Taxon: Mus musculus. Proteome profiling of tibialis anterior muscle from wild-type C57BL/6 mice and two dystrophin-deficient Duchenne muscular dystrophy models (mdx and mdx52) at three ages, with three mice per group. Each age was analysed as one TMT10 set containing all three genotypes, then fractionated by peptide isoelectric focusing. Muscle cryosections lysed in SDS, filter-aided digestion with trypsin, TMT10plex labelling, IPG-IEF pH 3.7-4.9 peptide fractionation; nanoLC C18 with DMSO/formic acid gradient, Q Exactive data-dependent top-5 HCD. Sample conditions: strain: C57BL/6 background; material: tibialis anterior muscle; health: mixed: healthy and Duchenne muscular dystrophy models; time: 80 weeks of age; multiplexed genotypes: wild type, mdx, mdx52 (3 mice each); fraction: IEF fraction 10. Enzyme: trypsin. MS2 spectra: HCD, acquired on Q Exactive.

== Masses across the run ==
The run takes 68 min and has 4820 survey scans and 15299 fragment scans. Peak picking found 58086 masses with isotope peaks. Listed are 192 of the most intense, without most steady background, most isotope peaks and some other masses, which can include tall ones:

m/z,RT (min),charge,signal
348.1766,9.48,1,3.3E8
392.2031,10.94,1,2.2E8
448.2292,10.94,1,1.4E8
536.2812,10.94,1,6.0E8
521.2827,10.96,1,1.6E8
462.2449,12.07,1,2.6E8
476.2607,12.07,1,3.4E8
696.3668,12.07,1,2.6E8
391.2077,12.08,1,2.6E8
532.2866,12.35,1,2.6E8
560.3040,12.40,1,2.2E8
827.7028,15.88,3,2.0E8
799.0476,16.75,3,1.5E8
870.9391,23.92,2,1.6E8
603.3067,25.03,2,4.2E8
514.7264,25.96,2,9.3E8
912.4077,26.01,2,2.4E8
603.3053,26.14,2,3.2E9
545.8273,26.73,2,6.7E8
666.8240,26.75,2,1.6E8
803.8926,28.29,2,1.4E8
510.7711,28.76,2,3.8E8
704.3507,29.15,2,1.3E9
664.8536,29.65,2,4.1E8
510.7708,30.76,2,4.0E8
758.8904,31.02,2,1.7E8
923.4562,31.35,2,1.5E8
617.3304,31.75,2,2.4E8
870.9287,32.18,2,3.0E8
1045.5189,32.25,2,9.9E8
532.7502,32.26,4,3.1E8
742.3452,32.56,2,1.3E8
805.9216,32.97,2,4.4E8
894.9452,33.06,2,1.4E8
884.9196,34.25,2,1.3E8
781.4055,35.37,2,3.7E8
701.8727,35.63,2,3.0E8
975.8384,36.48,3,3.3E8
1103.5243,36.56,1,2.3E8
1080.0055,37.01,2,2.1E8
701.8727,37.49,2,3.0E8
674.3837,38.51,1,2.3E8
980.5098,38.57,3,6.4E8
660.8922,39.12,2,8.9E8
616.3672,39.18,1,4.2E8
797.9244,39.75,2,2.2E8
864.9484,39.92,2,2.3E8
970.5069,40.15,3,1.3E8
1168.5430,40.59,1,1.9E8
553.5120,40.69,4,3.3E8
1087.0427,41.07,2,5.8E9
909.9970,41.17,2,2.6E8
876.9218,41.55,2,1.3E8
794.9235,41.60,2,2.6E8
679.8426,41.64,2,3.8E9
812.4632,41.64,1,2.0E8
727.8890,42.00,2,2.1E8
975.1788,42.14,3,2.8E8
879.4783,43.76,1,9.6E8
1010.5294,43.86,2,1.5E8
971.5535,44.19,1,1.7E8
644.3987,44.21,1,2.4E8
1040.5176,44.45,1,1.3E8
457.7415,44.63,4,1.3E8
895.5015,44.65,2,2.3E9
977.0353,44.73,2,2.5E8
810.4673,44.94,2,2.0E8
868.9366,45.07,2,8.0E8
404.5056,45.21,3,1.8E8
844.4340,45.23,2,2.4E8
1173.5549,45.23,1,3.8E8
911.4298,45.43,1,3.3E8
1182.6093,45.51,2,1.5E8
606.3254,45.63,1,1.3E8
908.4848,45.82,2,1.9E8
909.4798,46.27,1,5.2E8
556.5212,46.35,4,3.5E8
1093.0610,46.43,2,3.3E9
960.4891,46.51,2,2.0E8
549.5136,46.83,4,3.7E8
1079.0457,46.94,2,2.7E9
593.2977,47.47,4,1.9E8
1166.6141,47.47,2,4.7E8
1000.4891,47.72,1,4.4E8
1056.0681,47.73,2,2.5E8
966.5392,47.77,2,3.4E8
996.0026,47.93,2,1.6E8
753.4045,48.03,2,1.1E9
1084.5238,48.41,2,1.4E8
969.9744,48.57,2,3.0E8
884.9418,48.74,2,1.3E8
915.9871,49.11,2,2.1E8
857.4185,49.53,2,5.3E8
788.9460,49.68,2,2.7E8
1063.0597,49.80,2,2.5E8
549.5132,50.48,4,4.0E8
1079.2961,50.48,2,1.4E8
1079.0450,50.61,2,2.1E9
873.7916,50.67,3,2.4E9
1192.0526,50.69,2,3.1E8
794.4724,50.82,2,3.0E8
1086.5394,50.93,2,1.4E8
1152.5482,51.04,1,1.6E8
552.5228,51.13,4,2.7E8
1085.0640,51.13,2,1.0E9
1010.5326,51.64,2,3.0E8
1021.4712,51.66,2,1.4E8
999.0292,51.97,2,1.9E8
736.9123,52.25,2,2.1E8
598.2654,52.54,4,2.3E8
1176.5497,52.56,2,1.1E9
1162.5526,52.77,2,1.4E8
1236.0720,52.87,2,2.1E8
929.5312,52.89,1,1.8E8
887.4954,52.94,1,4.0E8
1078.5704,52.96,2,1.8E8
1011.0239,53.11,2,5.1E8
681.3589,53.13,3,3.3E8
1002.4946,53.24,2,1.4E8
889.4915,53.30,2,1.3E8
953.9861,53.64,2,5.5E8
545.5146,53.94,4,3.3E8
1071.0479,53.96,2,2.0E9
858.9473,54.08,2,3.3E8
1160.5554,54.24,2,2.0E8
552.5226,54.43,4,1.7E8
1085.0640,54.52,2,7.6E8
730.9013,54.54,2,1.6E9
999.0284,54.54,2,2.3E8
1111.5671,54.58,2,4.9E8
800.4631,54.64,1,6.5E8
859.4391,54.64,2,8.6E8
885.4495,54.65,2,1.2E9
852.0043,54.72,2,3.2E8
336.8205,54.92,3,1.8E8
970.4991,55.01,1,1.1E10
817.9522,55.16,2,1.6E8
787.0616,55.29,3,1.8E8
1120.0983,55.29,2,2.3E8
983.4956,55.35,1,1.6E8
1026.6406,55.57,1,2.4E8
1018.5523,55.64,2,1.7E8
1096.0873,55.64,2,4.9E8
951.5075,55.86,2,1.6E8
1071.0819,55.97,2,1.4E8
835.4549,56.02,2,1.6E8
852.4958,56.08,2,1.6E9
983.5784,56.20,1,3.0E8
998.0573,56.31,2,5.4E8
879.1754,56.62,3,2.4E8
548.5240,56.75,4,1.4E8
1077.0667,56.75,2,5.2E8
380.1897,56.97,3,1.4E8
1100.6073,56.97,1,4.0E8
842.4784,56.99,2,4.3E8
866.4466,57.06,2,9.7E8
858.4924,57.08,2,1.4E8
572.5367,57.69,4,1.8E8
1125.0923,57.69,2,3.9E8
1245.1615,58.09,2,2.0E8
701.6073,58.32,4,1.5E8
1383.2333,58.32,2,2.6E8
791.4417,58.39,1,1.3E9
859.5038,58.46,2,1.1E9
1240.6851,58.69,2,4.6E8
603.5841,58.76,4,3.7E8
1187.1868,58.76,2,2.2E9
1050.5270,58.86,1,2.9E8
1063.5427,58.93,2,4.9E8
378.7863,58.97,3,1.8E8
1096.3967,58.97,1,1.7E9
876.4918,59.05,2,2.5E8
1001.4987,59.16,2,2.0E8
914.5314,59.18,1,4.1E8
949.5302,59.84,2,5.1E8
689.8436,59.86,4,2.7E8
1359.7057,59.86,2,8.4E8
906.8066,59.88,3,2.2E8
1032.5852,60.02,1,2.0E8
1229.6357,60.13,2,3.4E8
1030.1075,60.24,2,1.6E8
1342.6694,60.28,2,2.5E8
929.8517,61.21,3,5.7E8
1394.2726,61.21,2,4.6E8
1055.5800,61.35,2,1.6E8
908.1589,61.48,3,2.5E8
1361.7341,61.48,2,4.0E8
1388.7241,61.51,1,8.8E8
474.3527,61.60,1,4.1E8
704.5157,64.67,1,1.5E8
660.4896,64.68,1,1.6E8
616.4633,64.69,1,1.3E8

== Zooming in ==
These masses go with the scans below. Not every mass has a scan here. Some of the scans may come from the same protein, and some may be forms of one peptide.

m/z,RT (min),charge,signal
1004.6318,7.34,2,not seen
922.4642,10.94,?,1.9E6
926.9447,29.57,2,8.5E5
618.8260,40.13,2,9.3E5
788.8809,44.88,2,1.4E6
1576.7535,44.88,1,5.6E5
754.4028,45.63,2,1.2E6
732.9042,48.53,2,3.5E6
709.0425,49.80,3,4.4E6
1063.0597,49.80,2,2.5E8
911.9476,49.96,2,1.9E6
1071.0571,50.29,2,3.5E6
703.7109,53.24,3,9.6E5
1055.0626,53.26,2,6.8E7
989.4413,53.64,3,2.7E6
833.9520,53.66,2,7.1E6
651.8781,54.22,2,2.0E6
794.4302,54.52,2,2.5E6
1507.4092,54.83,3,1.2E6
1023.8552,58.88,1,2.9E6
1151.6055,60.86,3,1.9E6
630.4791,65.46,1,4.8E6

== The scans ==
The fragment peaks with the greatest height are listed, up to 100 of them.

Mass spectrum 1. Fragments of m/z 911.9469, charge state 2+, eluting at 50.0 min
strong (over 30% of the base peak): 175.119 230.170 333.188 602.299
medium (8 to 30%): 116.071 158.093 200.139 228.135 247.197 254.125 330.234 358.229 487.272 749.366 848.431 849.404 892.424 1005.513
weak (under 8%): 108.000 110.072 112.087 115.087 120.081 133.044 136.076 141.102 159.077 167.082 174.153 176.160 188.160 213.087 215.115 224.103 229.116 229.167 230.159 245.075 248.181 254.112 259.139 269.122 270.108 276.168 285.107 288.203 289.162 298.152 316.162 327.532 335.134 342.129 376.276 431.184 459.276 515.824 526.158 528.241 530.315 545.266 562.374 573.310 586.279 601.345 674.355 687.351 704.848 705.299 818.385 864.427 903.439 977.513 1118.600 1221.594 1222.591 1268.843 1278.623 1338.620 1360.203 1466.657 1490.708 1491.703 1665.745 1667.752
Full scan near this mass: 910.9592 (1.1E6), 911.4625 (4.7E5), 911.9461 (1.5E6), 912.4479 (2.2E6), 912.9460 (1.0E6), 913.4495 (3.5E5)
Top hit: (+229.16)-QEDFE(+14.02)LLC(+57.02)PDGTR
Conf.: 90%
Source protein: Serotransferrin (Tf, Q921I1)
Matched peaks:
333.188	y3
602.299	b3
230.170	whole tag
175.119	y1
892.424	b5
358.229	b1
749.366	b4
330.234	a1
1005.513	b6
158.093	y1-17
487.272	b2
316.162	y3-17
1222.591	y10 iso1
528.241	y5-17
112.087	immonium R-17
545.266	y5
977.513	a6
1221.594	y10
270.108	internal PDG
459.276	a2
1118.600	b7
120.081	immonium F
818.385	y7
903.439	p-17^2
864.427	a5
213.087	internal PD
1491.703	b10 iso1
159.077	internal GT
1490.708	b10
705.299	y6
1278.623	b8
276.168	y2
259.139	y2-17
431.184	y4-17
245.075	internal ED
133.044	immonium C(cam)

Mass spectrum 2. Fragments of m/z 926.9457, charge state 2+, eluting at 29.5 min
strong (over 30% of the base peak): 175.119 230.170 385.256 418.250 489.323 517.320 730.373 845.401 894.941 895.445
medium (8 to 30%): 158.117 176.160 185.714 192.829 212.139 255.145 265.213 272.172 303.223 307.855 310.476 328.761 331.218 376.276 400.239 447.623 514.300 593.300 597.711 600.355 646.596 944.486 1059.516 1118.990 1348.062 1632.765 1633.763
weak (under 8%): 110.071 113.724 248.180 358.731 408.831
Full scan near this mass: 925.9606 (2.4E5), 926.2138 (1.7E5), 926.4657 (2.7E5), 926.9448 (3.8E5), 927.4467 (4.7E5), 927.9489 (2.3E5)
Top hit: (+229.16)-TSVM(+15.99)TQDDSEELPR
Conf.: 99%
Source protein: Nuclear pore complex protein Nup107 (Nup107, Q8BH74)
Matched peaks:
230.170	whole tag
489.323	a3
730.373	y6
418.250	b2
175.119	y1
894.941	p-64^2
845.401	y7
517.320	b3
385.256	y3
255.145	y2-17
272.172	y2
331.218	b1
514.300	y4
944.486	b7-64
1059.516	b8-64
600.355	b4-64
400.239	b2-18
303.223	a1

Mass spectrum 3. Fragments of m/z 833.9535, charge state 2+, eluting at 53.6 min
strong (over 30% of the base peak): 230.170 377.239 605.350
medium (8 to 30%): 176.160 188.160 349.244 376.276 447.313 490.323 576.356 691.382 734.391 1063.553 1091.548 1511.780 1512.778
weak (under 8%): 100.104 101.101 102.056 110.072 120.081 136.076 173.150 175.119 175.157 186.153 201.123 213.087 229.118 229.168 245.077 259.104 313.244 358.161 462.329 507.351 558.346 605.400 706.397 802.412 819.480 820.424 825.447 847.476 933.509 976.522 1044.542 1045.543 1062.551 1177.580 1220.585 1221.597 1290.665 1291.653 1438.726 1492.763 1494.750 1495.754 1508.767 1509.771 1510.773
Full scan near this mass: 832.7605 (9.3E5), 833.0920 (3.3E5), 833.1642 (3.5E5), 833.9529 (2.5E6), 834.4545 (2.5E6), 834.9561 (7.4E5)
Top hit: (+229.16)-FLDELEDEAK(+229.16)
Conf.: 99%
Source protein: Cytochrome c oxidase assembly factor 3 homolog, mitochondrial (Coa3, Q9D2R6)
Matched peaks:
230.170	whole tag
605.350	b3
377.239	b1
376.276	y1
576.356	y3
447.313	y2
349.244	a1
734.391	b4
490.323	b2
1091.548	b7
691.382	y4
1063.553	a7
1062.551	y7
933.509	y6
976.522	b6
847.476	b5
558.346	y3-18
820.424	y5
462.329	a2
1177.580	y8
1221.597	b8 iso1
120.081	immonium F
706.397	a4
1220.585	b8
245.077	internal DE
1045.543	y7-18 iso1
1044.542	y7-18
358.161	internal LDE
802.412	y5-18
1290.665	y9
102.056	immonium E
229.118	internal LD
819.480	a5
201.123	internal LD-28

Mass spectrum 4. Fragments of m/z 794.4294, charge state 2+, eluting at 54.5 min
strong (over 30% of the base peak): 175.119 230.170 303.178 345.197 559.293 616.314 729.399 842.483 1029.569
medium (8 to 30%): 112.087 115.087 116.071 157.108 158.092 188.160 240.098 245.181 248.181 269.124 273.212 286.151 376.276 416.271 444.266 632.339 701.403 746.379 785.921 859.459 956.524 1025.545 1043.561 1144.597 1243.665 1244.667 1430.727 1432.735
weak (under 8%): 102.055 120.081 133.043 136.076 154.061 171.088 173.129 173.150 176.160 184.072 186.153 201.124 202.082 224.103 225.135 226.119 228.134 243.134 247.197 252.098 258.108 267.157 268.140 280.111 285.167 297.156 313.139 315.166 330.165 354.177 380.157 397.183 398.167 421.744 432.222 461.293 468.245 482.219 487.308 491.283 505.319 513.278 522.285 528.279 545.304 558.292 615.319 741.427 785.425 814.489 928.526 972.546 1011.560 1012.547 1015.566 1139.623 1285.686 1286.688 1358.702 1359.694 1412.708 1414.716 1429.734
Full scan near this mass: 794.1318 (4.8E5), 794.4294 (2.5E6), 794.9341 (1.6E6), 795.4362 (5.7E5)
Top hit: (+229.16)-DVDGLLNSLEQR
Conf.: 99%
Source protein: A-kinase anchor protein 9 (Akap9, Q70FJ1)
Matched peaks:
559.293	b3
345.197	b1
303.178	y2
1029.569	y9
729.399	b5
175.119	y1
230.170	whole tag
616.314	b4
842.483	b6
416.271	a2
286.151	y2-17
444.266	b2
701.403	a5
158.092	y1-17
956.524	b7
1244.667	y11 iso1
1243.665	y11
785.921	p-17^2
1144.597	y10
1025.545	b8-18
1043.561	b8
112.087	immonium R-17
746.379	y6
632.339	y5
859.459	y7
240.098	internal EQ-18
157.108	y1-18
1012.547	y9-17
297.156	internal LNS-18
202.082	internal NS
315.166	internal LNS
545.304	y4
1286.688	b10 iso1
228.134	internal LN
258.108	internal EQ
285.167	y2-18
173.129	internal SL-28
1285.686	b10
1011.560	y9-18
785.425	p-18^2
1015.566	a8
243.134	internal LE
184.072	internal NS-18
814.489	a6
201.124	internal SL
102.055	immonium E
928.526	a7
432.222	y3
1139.623	b9-17
330.165	internal SLE
528.279	y4-17
972.546	y8

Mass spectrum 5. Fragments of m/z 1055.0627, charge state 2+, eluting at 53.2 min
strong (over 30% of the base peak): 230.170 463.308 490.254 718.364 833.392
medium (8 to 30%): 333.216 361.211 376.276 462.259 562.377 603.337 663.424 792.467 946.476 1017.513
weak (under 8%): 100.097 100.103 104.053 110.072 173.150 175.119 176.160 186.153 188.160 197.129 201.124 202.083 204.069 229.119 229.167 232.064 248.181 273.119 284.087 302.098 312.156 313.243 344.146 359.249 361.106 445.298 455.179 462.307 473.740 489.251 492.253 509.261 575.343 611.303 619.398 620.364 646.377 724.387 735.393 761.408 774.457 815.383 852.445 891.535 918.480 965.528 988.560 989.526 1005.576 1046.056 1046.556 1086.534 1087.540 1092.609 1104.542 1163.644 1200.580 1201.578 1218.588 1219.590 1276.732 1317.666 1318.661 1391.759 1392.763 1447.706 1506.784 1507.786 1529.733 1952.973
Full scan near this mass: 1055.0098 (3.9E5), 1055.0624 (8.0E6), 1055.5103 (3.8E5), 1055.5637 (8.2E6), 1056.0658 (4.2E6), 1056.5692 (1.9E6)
Top hit: (+229.16)-MEIDDLASNVETVSK(+229.16)
Conf.: 99%
Source protein: Myosin-2 (Myh2, G3UW82)
Matched peaks:
230.170	whole tag
833.392	b5
490.254	b2
463.308	y2
718.364	b4
376.276	y1
361.211	b1
663.424	y4
333.216	a1
946.476	b6
462.259	a2
562.377	y3
603.337	b3
792.467	y5
1017.513	b7
575.343	a3
1276.732	y10
1092.609	y8
891.535	y6
1046.556	p-17^2
1219.590	b9 iso1
1163.644	y9
1218.588	b9
774.457	y5-18
1005.576	y7
918.480	a6
1392.763	y11 iso1
1391.759	y11
1046.056	p-18^2
445.298	y2-18
1318.661	b10 iso1
1201.578	b9-18 iso1
1317.666	b10
1087.540	b8-18 iso1
1086.534	b8-18
1104.542	b8
1507.786	y12 iso1
201.124	internal TV
1506.784	y12
104.053	immonium M
1200.580	b9-18
202.083	internal SN
344.146	internal IDD
273.119	internal ASN
815.383	b5-18
1529.733	b12-18
988.560	y7-17
359.249	y1-17
229.119	internal ID

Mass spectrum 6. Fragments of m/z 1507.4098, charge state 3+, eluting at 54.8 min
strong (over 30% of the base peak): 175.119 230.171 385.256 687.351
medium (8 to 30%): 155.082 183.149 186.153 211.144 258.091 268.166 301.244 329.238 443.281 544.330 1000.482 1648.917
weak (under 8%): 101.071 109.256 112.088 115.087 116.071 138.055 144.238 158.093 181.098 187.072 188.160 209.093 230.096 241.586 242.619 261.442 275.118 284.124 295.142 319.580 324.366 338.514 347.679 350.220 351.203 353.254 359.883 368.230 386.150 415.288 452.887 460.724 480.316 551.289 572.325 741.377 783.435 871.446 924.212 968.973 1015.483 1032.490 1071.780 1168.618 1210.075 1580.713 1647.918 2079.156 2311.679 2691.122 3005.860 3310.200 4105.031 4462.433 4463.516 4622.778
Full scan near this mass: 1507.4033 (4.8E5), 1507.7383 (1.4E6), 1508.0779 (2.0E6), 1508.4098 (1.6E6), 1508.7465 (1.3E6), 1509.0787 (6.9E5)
Top hit: (+229.16)-VNEDTM(+15.99)EPLRDSEGLC(+57.02)IPC(+57.02)QPGEPGLLVGQINQQDPLR
Conf.: 60%
Source protein: Long-chain fatty acid transport protein 1 (Slc27a1, Q60714), if the peptide is right
Matched peaks:
385.256	y3
230.171	whole tag
175.119	y1
687.351	b4
443.281	b2
155.082	internal PG
301.244	a1
183.149	internal PL-28
329.238	b1
1000.482	b7-64
258.091	internal PC(+57.02)
211.144	internal PL
268.166	internal PGL
544.330	a3
1168.618	y10
368.230	y3-17
386.150	internal PC(+57.02)Q
572.325	b3
230.096	internal PC(+57.02)-28
158.093	y1-17
187.072	internal EG
1647.918	y15
415.288	a2
112.088	immonium R-17
480.316	internal PGLLV
101.071	immonium Q
284.124	internal PGE

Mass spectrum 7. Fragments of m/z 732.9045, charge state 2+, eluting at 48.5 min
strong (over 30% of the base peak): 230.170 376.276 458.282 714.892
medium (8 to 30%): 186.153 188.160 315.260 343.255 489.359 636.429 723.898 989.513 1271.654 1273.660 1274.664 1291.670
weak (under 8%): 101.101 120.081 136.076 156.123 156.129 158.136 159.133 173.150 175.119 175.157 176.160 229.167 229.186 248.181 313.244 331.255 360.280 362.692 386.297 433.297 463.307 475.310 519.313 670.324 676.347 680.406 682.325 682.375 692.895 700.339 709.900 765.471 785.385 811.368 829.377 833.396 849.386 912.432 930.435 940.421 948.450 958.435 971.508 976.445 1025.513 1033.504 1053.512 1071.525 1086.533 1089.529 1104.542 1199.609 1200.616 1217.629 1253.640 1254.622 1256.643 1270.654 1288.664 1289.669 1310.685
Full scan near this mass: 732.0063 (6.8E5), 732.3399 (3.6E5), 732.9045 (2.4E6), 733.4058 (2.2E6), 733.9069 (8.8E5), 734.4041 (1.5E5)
Top hit: (+229.16)-ERFEFLK(+229.16), carrying a potassium ion in place of a proton (+37.956 Da) at an undetermined site
Conf.: 90%
Source protein: Cytoplasmic aconitate hydratase (Aco1, P28271)
Matched peaks:
230.170	whole tag
376.276	y1
723.898	p-18^2
489.359	y2
636.429	y3
765.471	y4
682.325	b3-18
1071.525	b6-18
700.339	b3
120.081	immonium F
958.435	b5-18
1089.529	b6
811.368	b4-18
976.445	b5
948.450	a5
829.377	b4

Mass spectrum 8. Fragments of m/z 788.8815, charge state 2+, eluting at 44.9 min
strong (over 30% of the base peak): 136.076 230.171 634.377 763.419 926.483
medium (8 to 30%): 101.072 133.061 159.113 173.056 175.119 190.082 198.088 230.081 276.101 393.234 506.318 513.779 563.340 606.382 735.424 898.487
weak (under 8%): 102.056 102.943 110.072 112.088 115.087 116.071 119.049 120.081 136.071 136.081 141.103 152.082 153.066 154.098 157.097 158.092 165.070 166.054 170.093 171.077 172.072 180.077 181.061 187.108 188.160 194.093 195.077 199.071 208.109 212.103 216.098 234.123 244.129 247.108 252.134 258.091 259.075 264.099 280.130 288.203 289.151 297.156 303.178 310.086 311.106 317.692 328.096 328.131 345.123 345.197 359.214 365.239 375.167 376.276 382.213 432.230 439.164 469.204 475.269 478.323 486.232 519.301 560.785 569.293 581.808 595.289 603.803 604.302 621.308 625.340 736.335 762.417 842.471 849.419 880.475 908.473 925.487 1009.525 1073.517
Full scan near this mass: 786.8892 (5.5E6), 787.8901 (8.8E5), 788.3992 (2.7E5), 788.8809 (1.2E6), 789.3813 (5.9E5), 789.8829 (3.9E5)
Top hit: (+229.16)-YLGAEYM(+15.99)QSVGN
Conf.: 99%
Source protein: Serotransferrin (Tf, Q921I1)
Matched peaks:
763.419	b5
136.076	immonium Y
926.483	b6
634.377	b4
230.171	whole tag
563.340	b3
190.082	y2
393.234	b1
133.061	y1
173.056	y2-17
506.318	b2
276.101	internal M(+15.99)Q
198.088	internal QS-18
159.113	internal SV-28
735.424	a5
898.487	a6
101.072	immonium Q
606.382	a4
1009.525	b7-64
1073.517	b7
365.239	a1
311.106	internal YM(+15.99)
908.473	b6-18
187.108	internal SV
289.151	y3
102.056	immonium E
478.323	a2
157.097	internal VG
216.098	internal QS
244.129	internal SVG
439.164	internal YM(+15.99)Q
172.072	y2-18
486.232	y5-18

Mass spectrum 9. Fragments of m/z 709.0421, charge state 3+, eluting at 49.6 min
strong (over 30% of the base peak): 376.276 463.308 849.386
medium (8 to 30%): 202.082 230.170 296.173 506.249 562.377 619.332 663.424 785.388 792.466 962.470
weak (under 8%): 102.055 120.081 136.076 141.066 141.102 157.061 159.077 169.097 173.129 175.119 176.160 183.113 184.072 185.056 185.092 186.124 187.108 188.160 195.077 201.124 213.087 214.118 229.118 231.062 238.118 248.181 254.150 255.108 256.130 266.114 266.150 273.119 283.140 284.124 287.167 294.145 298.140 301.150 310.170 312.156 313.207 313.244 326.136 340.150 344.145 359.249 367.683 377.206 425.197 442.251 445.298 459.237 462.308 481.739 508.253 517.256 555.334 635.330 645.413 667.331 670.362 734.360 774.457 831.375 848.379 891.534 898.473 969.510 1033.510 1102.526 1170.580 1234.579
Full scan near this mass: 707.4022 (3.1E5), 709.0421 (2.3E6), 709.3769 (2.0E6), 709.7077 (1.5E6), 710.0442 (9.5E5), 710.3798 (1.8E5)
Compared with scan 5, the neutral mass is about 15.99 Da heavier. The peaks in common include scan 5's y1, y2, y3, y4, y5 and y6. Moved by the same mass: scan 5's b1 to 377.206, b2 to 506.249, b3 to 619.332, b4 to 734.360, b5 to 849.386.
Top hit: (+229.16)-M(+15.99)EIDDLASNVETVSK(+229.16)
Conf.: 99%
Source protein: Myosin-2 (Myh2, G3UW82)
Matched peaks:
463.308	y2
849.386	b5
376.276	y1
230.170	whole tag
562.377	y3
663.424	y4
785.388	b5-64
962.470	b6
792.466	y5
202.082	internal SN
619.332	b3
506.249	b2
898.473	b6-64
186.124	internal NV-28
229.118	internal ID
231.062	internal DD
774.457	y5-18
969.510	b7-64
670.362	b4-64
1033.510	b7
442.251	b2-64
201.124	internal TV
734.360	b4
173.129	internal TV-28
445.298	y2-18
377.206	b1
301.150	internal SNV
214.118	internal NV
159.077	internal AS
273.119	internal ASN
169.097	internal VS-18
344.145	internal IDD
1102.526	b8-18
255.108	internal ASN-18
102.055	immonium E
831.375	b5-18
184.072	internal SN-18
891.534	y6
283.140	internal SNV-18
359.249	y1-17
555.334	b3-64
141.066	internal AS-18
1170.580	b9-64
183.113	internal TV-18
187.108	internal VS
1234.579	b9
645.413	y4-18

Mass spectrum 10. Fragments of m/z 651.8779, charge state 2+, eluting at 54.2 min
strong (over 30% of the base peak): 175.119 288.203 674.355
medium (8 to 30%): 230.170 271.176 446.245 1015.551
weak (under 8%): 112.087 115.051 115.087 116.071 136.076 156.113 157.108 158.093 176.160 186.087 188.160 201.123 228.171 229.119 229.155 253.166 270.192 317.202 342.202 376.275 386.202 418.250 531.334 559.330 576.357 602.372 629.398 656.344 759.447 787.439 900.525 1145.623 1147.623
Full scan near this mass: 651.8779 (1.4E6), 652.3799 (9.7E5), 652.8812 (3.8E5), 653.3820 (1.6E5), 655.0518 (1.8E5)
Top hit: (+229.16)-SELDLLDIR
Conf.: 70%
Alternative assignments: (+229.16)-SEIDLLDIR, probability 30%
The sequence fits with Ile and with Leu.
Source protein: Annexin A11 (Anxa11, P97384) (or a close relative)
Matched peaks for the first candidate:
288.203	y2
674.355	b4
175.119	y1
1015.551	b7
446.245	b2
230.170	whole tag
271.176	y2-17
787.439	b5
158.093	y1-17
629.398	y5
317.202	b1
559.330	b3
418.250	a2
201.123	internal LD-28
900.525	b6
112.087	immonium R-17
157.108	y1-18
270.192	y2-18
531.334	a3
229.119	internal LD
386.202	y3-17
342.202	internal LDL
656.344	b4-18
759.447	a5

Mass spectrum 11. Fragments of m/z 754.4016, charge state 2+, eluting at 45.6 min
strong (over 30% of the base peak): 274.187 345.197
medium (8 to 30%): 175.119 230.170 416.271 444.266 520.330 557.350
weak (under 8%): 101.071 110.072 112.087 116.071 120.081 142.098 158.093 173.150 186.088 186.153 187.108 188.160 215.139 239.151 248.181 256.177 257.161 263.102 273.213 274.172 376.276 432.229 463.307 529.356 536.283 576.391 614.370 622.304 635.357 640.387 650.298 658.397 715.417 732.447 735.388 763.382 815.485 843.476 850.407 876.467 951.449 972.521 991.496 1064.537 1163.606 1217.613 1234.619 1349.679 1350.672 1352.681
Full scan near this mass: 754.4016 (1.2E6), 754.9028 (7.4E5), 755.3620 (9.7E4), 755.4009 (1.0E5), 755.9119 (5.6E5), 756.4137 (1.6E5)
Top hit: (+229.16)-DVLTGQEFDVR
Conf.: 99%
Source protein: Glycerol-3-phosphate dehydrogenase, mitochondrial (Gpd2, Q64521)
Matched peaks:
274.187	y2
345.197	b1
175.119	y1
230.170	whole tag
444.266	b2
557.350	b3
416.271	a2
257.161	y2-17
1234.619	b9
658.397	b4
158.093	y1-17
972.521	b7
120.081	immonium F
843.476	b6
1163.606	y10
715.417	b5
112.087	immonium R-17
640.387	b4-18
536.283	y4
529.356	a3
951.449	y8
1064.537	y9
101.071	immonium Q
256.177	y2-18
850.407	y7
815.485	a6
263.102	internal FD
215.139	internal LT
186.088	internal GQ

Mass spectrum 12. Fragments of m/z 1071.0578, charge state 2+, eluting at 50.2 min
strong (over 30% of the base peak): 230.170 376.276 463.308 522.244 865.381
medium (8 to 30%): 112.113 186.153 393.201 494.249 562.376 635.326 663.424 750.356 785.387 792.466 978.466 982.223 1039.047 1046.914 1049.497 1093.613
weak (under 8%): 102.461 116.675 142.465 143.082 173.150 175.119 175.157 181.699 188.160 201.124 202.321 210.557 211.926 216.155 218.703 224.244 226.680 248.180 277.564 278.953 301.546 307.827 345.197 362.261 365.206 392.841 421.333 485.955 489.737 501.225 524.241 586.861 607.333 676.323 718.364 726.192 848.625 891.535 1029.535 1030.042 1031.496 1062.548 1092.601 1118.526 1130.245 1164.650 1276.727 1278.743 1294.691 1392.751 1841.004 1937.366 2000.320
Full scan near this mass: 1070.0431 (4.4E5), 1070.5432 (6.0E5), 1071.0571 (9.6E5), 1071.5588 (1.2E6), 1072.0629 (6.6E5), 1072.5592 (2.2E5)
Compared with scan 5, the neutral mass is about 31.99 Da heavier. Recurring here: scan 5's y1, y2, y3, y4, y5, y6, y8 and y10. Moved by the same mass: scan 5's b1 to 393.201, b2 to 522.244, b3 to 635.326, b4 to 750.356, b5 to 865.381.
Top hit: (+229.16)-M(+31.99)EIDDLASNVETVSK(+229.16)
Conf.: 90%
Source protein: Myosin-2 (Myh2, G3UW82)
Matched peaks:
230.170	whole tag
463.308	y2
865.381	b5
376.276	y1
522.244	b2
750.356	b4
393.201	b1
663.424	y4
978.466	b6
562.376	y3
494.249	a2
635.326	b3
792.466	y5
1049.497	b7
1092.601	y8
365.206	a1
1276.727	y10
1062.548	p-17^2
891.535	y6
607.333	a3
201.124	internal TV
1118.526	b8-18
1031.496	b7-18

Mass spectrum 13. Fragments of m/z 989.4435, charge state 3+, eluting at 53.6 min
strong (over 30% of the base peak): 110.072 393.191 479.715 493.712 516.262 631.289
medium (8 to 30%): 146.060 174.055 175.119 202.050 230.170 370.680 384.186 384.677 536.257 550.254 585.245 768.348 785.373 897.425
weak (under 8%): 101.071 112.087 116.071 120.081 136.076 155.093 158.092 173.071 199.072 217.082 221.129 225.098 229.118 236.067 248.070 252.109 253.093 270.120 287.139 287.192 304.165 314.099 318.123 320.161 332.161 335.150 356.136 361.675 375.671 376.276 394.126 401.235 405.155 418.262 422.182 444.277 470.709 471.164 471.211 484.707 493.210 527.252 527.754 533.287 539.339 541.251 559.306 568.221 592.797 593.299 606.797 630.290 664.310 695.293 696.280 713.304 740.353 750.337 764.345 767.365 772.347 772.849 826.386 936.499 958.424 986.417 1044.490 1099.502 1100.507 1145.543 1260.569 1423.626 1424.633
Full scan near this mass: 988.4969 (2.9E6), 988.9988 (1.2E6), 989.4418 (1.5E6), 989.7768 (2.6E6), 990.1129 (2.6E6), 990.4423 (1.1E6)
Top hit: (+229.16)-GNDDHW(+31.99)IIDTDYDTFALQYSC(+57.02)R
Conf.: 90%
Source protein: Retinol-binding protein 4 (Rbp4, Q00724)
Matched peaks:
493.712	b6^2
631.289	b4
110.072	immonium H
516.262	b3
384.677	b5^2
550.254	b7^2
230.170	whole tag
768.348	b5
585.245	y4
897.425	y7
175.119	y1
826.386	y6
484.707	b6-18^2
986.417	b6
664.310	b9^2
713.304	y5
422.182	y3
253.093	internal DH
304.165	internal W(+31.99)I-28
136.076	immonium Y
1145.543	y9
120.081	immonium F
401.235	b2
471.164	internal DHW(+31.99)
606.797	b8^2
1044.490	y8
356.136	internal HW(+31.99)
335.150	y2
1260.569	y10
318.123	y2-17
958.424	a6
375.671	b5-18^2
772.849	b11^2 iso1
217.082	internal DT
199.072	internal DT-18
332.161	internal W(+31.99)I
1424.633	y11 iso1
740.353	a5
695.293	y5-18
405.155	y3-17
225.098	internal DH-28
1423.626	y11
287.192	b1
696.280	y5-17
229.118	internal ID
158.092	y1-17
112.087	immonium R-17
101.071	immonium Q
772.347	b11^2
320.161	internal TFA
248.070	internal SC(+57.02)
568.221	y4-17
750.337	b5-18
1099.502	b7
394.126	internal DYD
541.251	b7-18^2

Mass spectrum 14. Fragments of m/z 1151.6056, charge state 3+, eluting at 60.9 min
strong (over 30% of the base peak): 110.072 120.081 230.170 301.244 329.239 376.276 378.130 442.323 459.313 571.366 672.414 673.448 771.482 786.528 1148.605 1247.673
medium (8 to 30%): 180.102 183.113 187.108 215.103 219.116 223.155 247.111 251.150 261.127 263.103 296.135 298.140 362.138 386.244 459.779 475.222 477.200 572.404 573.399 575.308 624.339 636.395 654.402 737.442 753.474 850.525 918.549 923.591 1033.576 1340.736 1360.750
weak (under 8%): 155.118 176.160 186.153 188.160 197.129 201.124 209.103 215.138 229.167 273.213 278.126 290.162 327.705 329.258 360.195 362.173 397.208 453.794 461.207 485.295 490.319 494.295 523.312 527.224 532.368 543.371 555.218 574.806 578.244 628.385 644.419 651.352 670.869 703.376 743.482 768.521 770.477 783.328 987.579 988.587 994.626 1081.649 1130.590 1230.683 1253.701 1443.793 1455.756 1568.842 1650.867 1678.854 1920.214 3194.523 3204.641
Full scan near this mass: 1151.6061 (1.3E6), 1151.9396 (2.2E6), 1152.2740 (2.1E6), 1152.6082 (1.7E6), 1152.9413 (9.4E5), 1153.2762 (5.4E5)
Top hit: (+229.16)-VLETVFDDVIM(+15.99)VDVLDSGDSAHLTLM(+15.99)K(+229.16)
Conf.: 99%
Source protein: Glycogenin-1 (Gyg1, Q9R062)
Matched peaks:
230.170	whole tag
771.482	b5
673.448	y4-64
459.313	y2-64
1148.605	b8
329.239	b1
378.130	internal FDD
571.366	b3
376.276	y1
672.414	b4
120.081	immonium F
1247.673	b9
786.528	y5-64
110.072	immonium H
301.244	a1
442.323	b2
362.138	internal M(+15.99)VD
753.474	b5-18
654.402	b4-18
1360.750	b10
1033.576	b7
737.442	y4
247.111	internal M(+15.99)V
923.591	y6-64
850.525	y5
251.150	internal HL
223.155	internal HL-28
261.127	internal IM(+15.99)
475.222	internal DVIM(+15.99)
918.549	b6
296.135	internal SAH
183.113	internal TV-18
187.108	internal DV-28
219.116	internal M(+15.99)V-28
215.103	internal DV
263.103	internal FD
477.200	internal VFDD
636.395	y3
1340.736	y11-64
743.482	a5
644.419	a4
994.626	y7-64
523.312	y2
494.295	y6^2
543.371	a3
1253.701	y10-64
1455.756	y12-64
1443.793	b11-64
201.124	internal TV
209.103	internal AH
360.195	internal VIM(+15.99)
362.173	internal VFD
278.126	internal SAH-18
485.295	y6-18^2
215.138	internal LT
1568.842	y13-64
197.129	internal LT-18
1130.590	b8-18
987.579	y6
461.207	internal M(+15.99)VDV

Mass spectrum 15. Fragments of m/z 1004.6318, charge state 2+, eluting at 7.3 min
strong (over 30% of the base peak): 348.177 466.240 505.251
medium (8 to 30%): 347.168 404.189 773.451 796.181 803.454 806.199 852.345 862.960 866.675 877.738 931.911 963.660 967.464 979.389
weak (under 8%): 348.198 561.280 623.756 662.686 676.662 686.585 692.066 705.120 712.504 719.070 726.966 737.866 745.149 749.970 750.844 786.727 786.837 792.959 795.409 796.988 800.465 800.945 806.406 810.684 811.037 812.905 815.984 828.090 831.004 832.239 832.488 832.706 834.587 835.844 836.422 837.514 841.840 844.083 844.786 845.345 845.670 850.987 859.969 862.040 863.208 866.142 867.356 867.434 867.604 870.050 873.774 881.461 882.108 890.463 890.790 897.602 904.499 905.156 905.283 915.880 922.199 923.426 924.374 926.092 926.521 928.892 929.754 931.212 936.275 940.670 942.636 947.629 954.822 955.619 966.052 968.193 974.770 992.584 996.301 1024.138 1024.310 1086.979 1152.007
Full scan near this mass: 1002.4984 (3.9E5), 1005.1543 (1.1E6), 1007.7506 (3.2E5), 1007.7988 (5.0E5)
Top hit: no confident match

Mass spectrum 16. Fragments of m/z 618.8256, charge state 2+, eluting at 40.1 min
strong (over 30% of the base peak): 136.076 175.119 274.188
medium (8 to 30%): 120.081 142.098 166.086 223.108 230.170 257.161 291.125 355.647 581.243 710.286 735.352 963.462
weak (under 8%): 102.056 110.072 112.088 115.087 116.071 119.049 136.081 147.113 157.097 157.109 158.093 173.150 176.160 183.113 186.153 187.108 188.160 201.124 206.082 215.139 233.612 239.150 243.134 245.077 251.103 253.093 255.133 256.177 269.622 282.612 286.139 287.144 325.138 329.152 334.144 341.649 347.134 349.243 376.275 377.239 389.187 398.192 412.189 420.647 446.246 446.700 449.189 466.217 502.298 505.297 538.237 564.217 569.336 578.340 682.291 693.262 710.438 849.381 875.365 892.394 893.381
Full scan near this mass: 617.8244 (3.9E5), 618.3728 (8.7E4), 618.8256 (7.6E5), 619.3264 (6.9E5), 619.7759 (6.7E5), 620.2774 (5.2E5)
Top hit: (+229.16)-FQDDLDVR
Conf.: 98%
Source protein: Ras GTPase-activating protein 3 (Rasa3, Q60790)
Matched peaks:
274.188	y2
175.119	y1
230.170	whole tag
120.081	immonium F
963.462	b6
735.352	b4
257.161	y2-17
158.093	y1-17
377.239	b1
349.243	a1
505.297	b2
502.298	y4
112.088	immonium R-17
157.109	y1-18
256.177	y2-18

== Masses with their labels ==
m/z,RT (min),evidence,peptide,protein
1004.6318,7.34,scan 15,unlabelled,-
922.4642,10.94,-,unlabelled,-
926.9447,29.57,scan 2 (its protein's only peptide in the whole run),(+229.16)-TSVM(+15.99)TQDDSEELPR,Nup107 (rests on one peptide)
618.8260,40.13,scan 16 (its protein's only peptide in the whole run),(+229.16)-FQDDLDVR,Rasa3 (rests on one peptide)
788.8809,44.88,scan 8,(+229.16)-YLGAEYM(+15.99)QSVGN,Tf
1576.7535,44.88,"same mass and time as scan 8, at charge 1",(+229.16)-YLGAEYM(+15.99)QSVGN,Tf
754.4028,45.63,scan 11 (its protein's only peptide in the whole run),(+229.16)-DVLTGQEFDVR,Gpd2 (rests on one peptide)
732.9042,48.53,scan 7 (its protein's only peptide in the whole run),(+229.16)-ERFEFLK(+229.16) + a potassium ion in place of a proton (+37.956 Da) (site open),Aco1 (rests on one peptide)
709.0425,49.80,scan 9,(+229.16)-M(+15.99)EIDDLASNVETVSK(+229.16),Myh2
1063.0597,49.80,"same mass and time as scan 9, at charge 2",(+229.16)-M(+15.99)EIDDLASNVETVSK(+229.16),Myh2
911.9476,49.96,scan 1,(+229.16)-QEDFE(+14.02)LLC(+57.02)PDGTR,Tf
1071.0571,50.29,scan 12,(+229.16)-M(+31.99)EIDDLASNVETVSK(+229.16),Myh2
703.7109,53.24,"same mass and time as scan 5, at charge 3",(+229.16)-MEIDDLASNVETVSK(+229.16),Myh2
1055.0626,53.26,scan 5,(+229.16)-MEIDDLASNVETVSK(+229.16),Myh2
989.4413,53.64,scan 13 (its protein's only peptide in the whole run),(+229.16)-GNDDHW(+31.99)IIDTDYDTFALQYSC(+57.02)R,Rbp4 (rests on one peptide)
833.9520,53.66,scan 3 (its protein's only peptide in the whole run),(+229.16)-FLDELEDEAK(+229.16),Coa3 (rests on one peptide)
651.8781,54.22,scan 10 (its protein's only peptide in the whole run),(+229.16)-SELDLLDIR (I or L uncertain),Anxa11 (or a close relative) (rests on one peptide)
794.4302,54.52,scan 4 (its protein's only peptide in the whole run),(+229.16)-DVDGLLNSLEQR,Akap9 (rests on one peptide)
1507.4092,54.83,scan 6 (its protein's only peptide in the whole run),(+229.16)-VNEDTM(+15.99)EPLRDSEGLC(+57.02)IPC(+57.02)QPGEPGLLVGQINQQDPLR (uncertain),"Slc27a1, if the peptide is right (rests on one peptide)"
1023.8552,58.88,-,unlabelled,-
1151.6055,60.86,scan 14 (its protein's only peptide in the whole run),(+229.16)-VLETVFDDVIM(+15.99)VDVLDSGDSAHLTLM(+15.99)K(+229.16),Gyg1 (rests on one peptide)
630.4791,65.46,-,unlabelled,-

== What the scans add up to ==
- Scans 1 and 8: 2 peptides of Serotransferrin (Tf, Q921I1). These scans cover residues 576-588 and 668-679 of its 697 residues.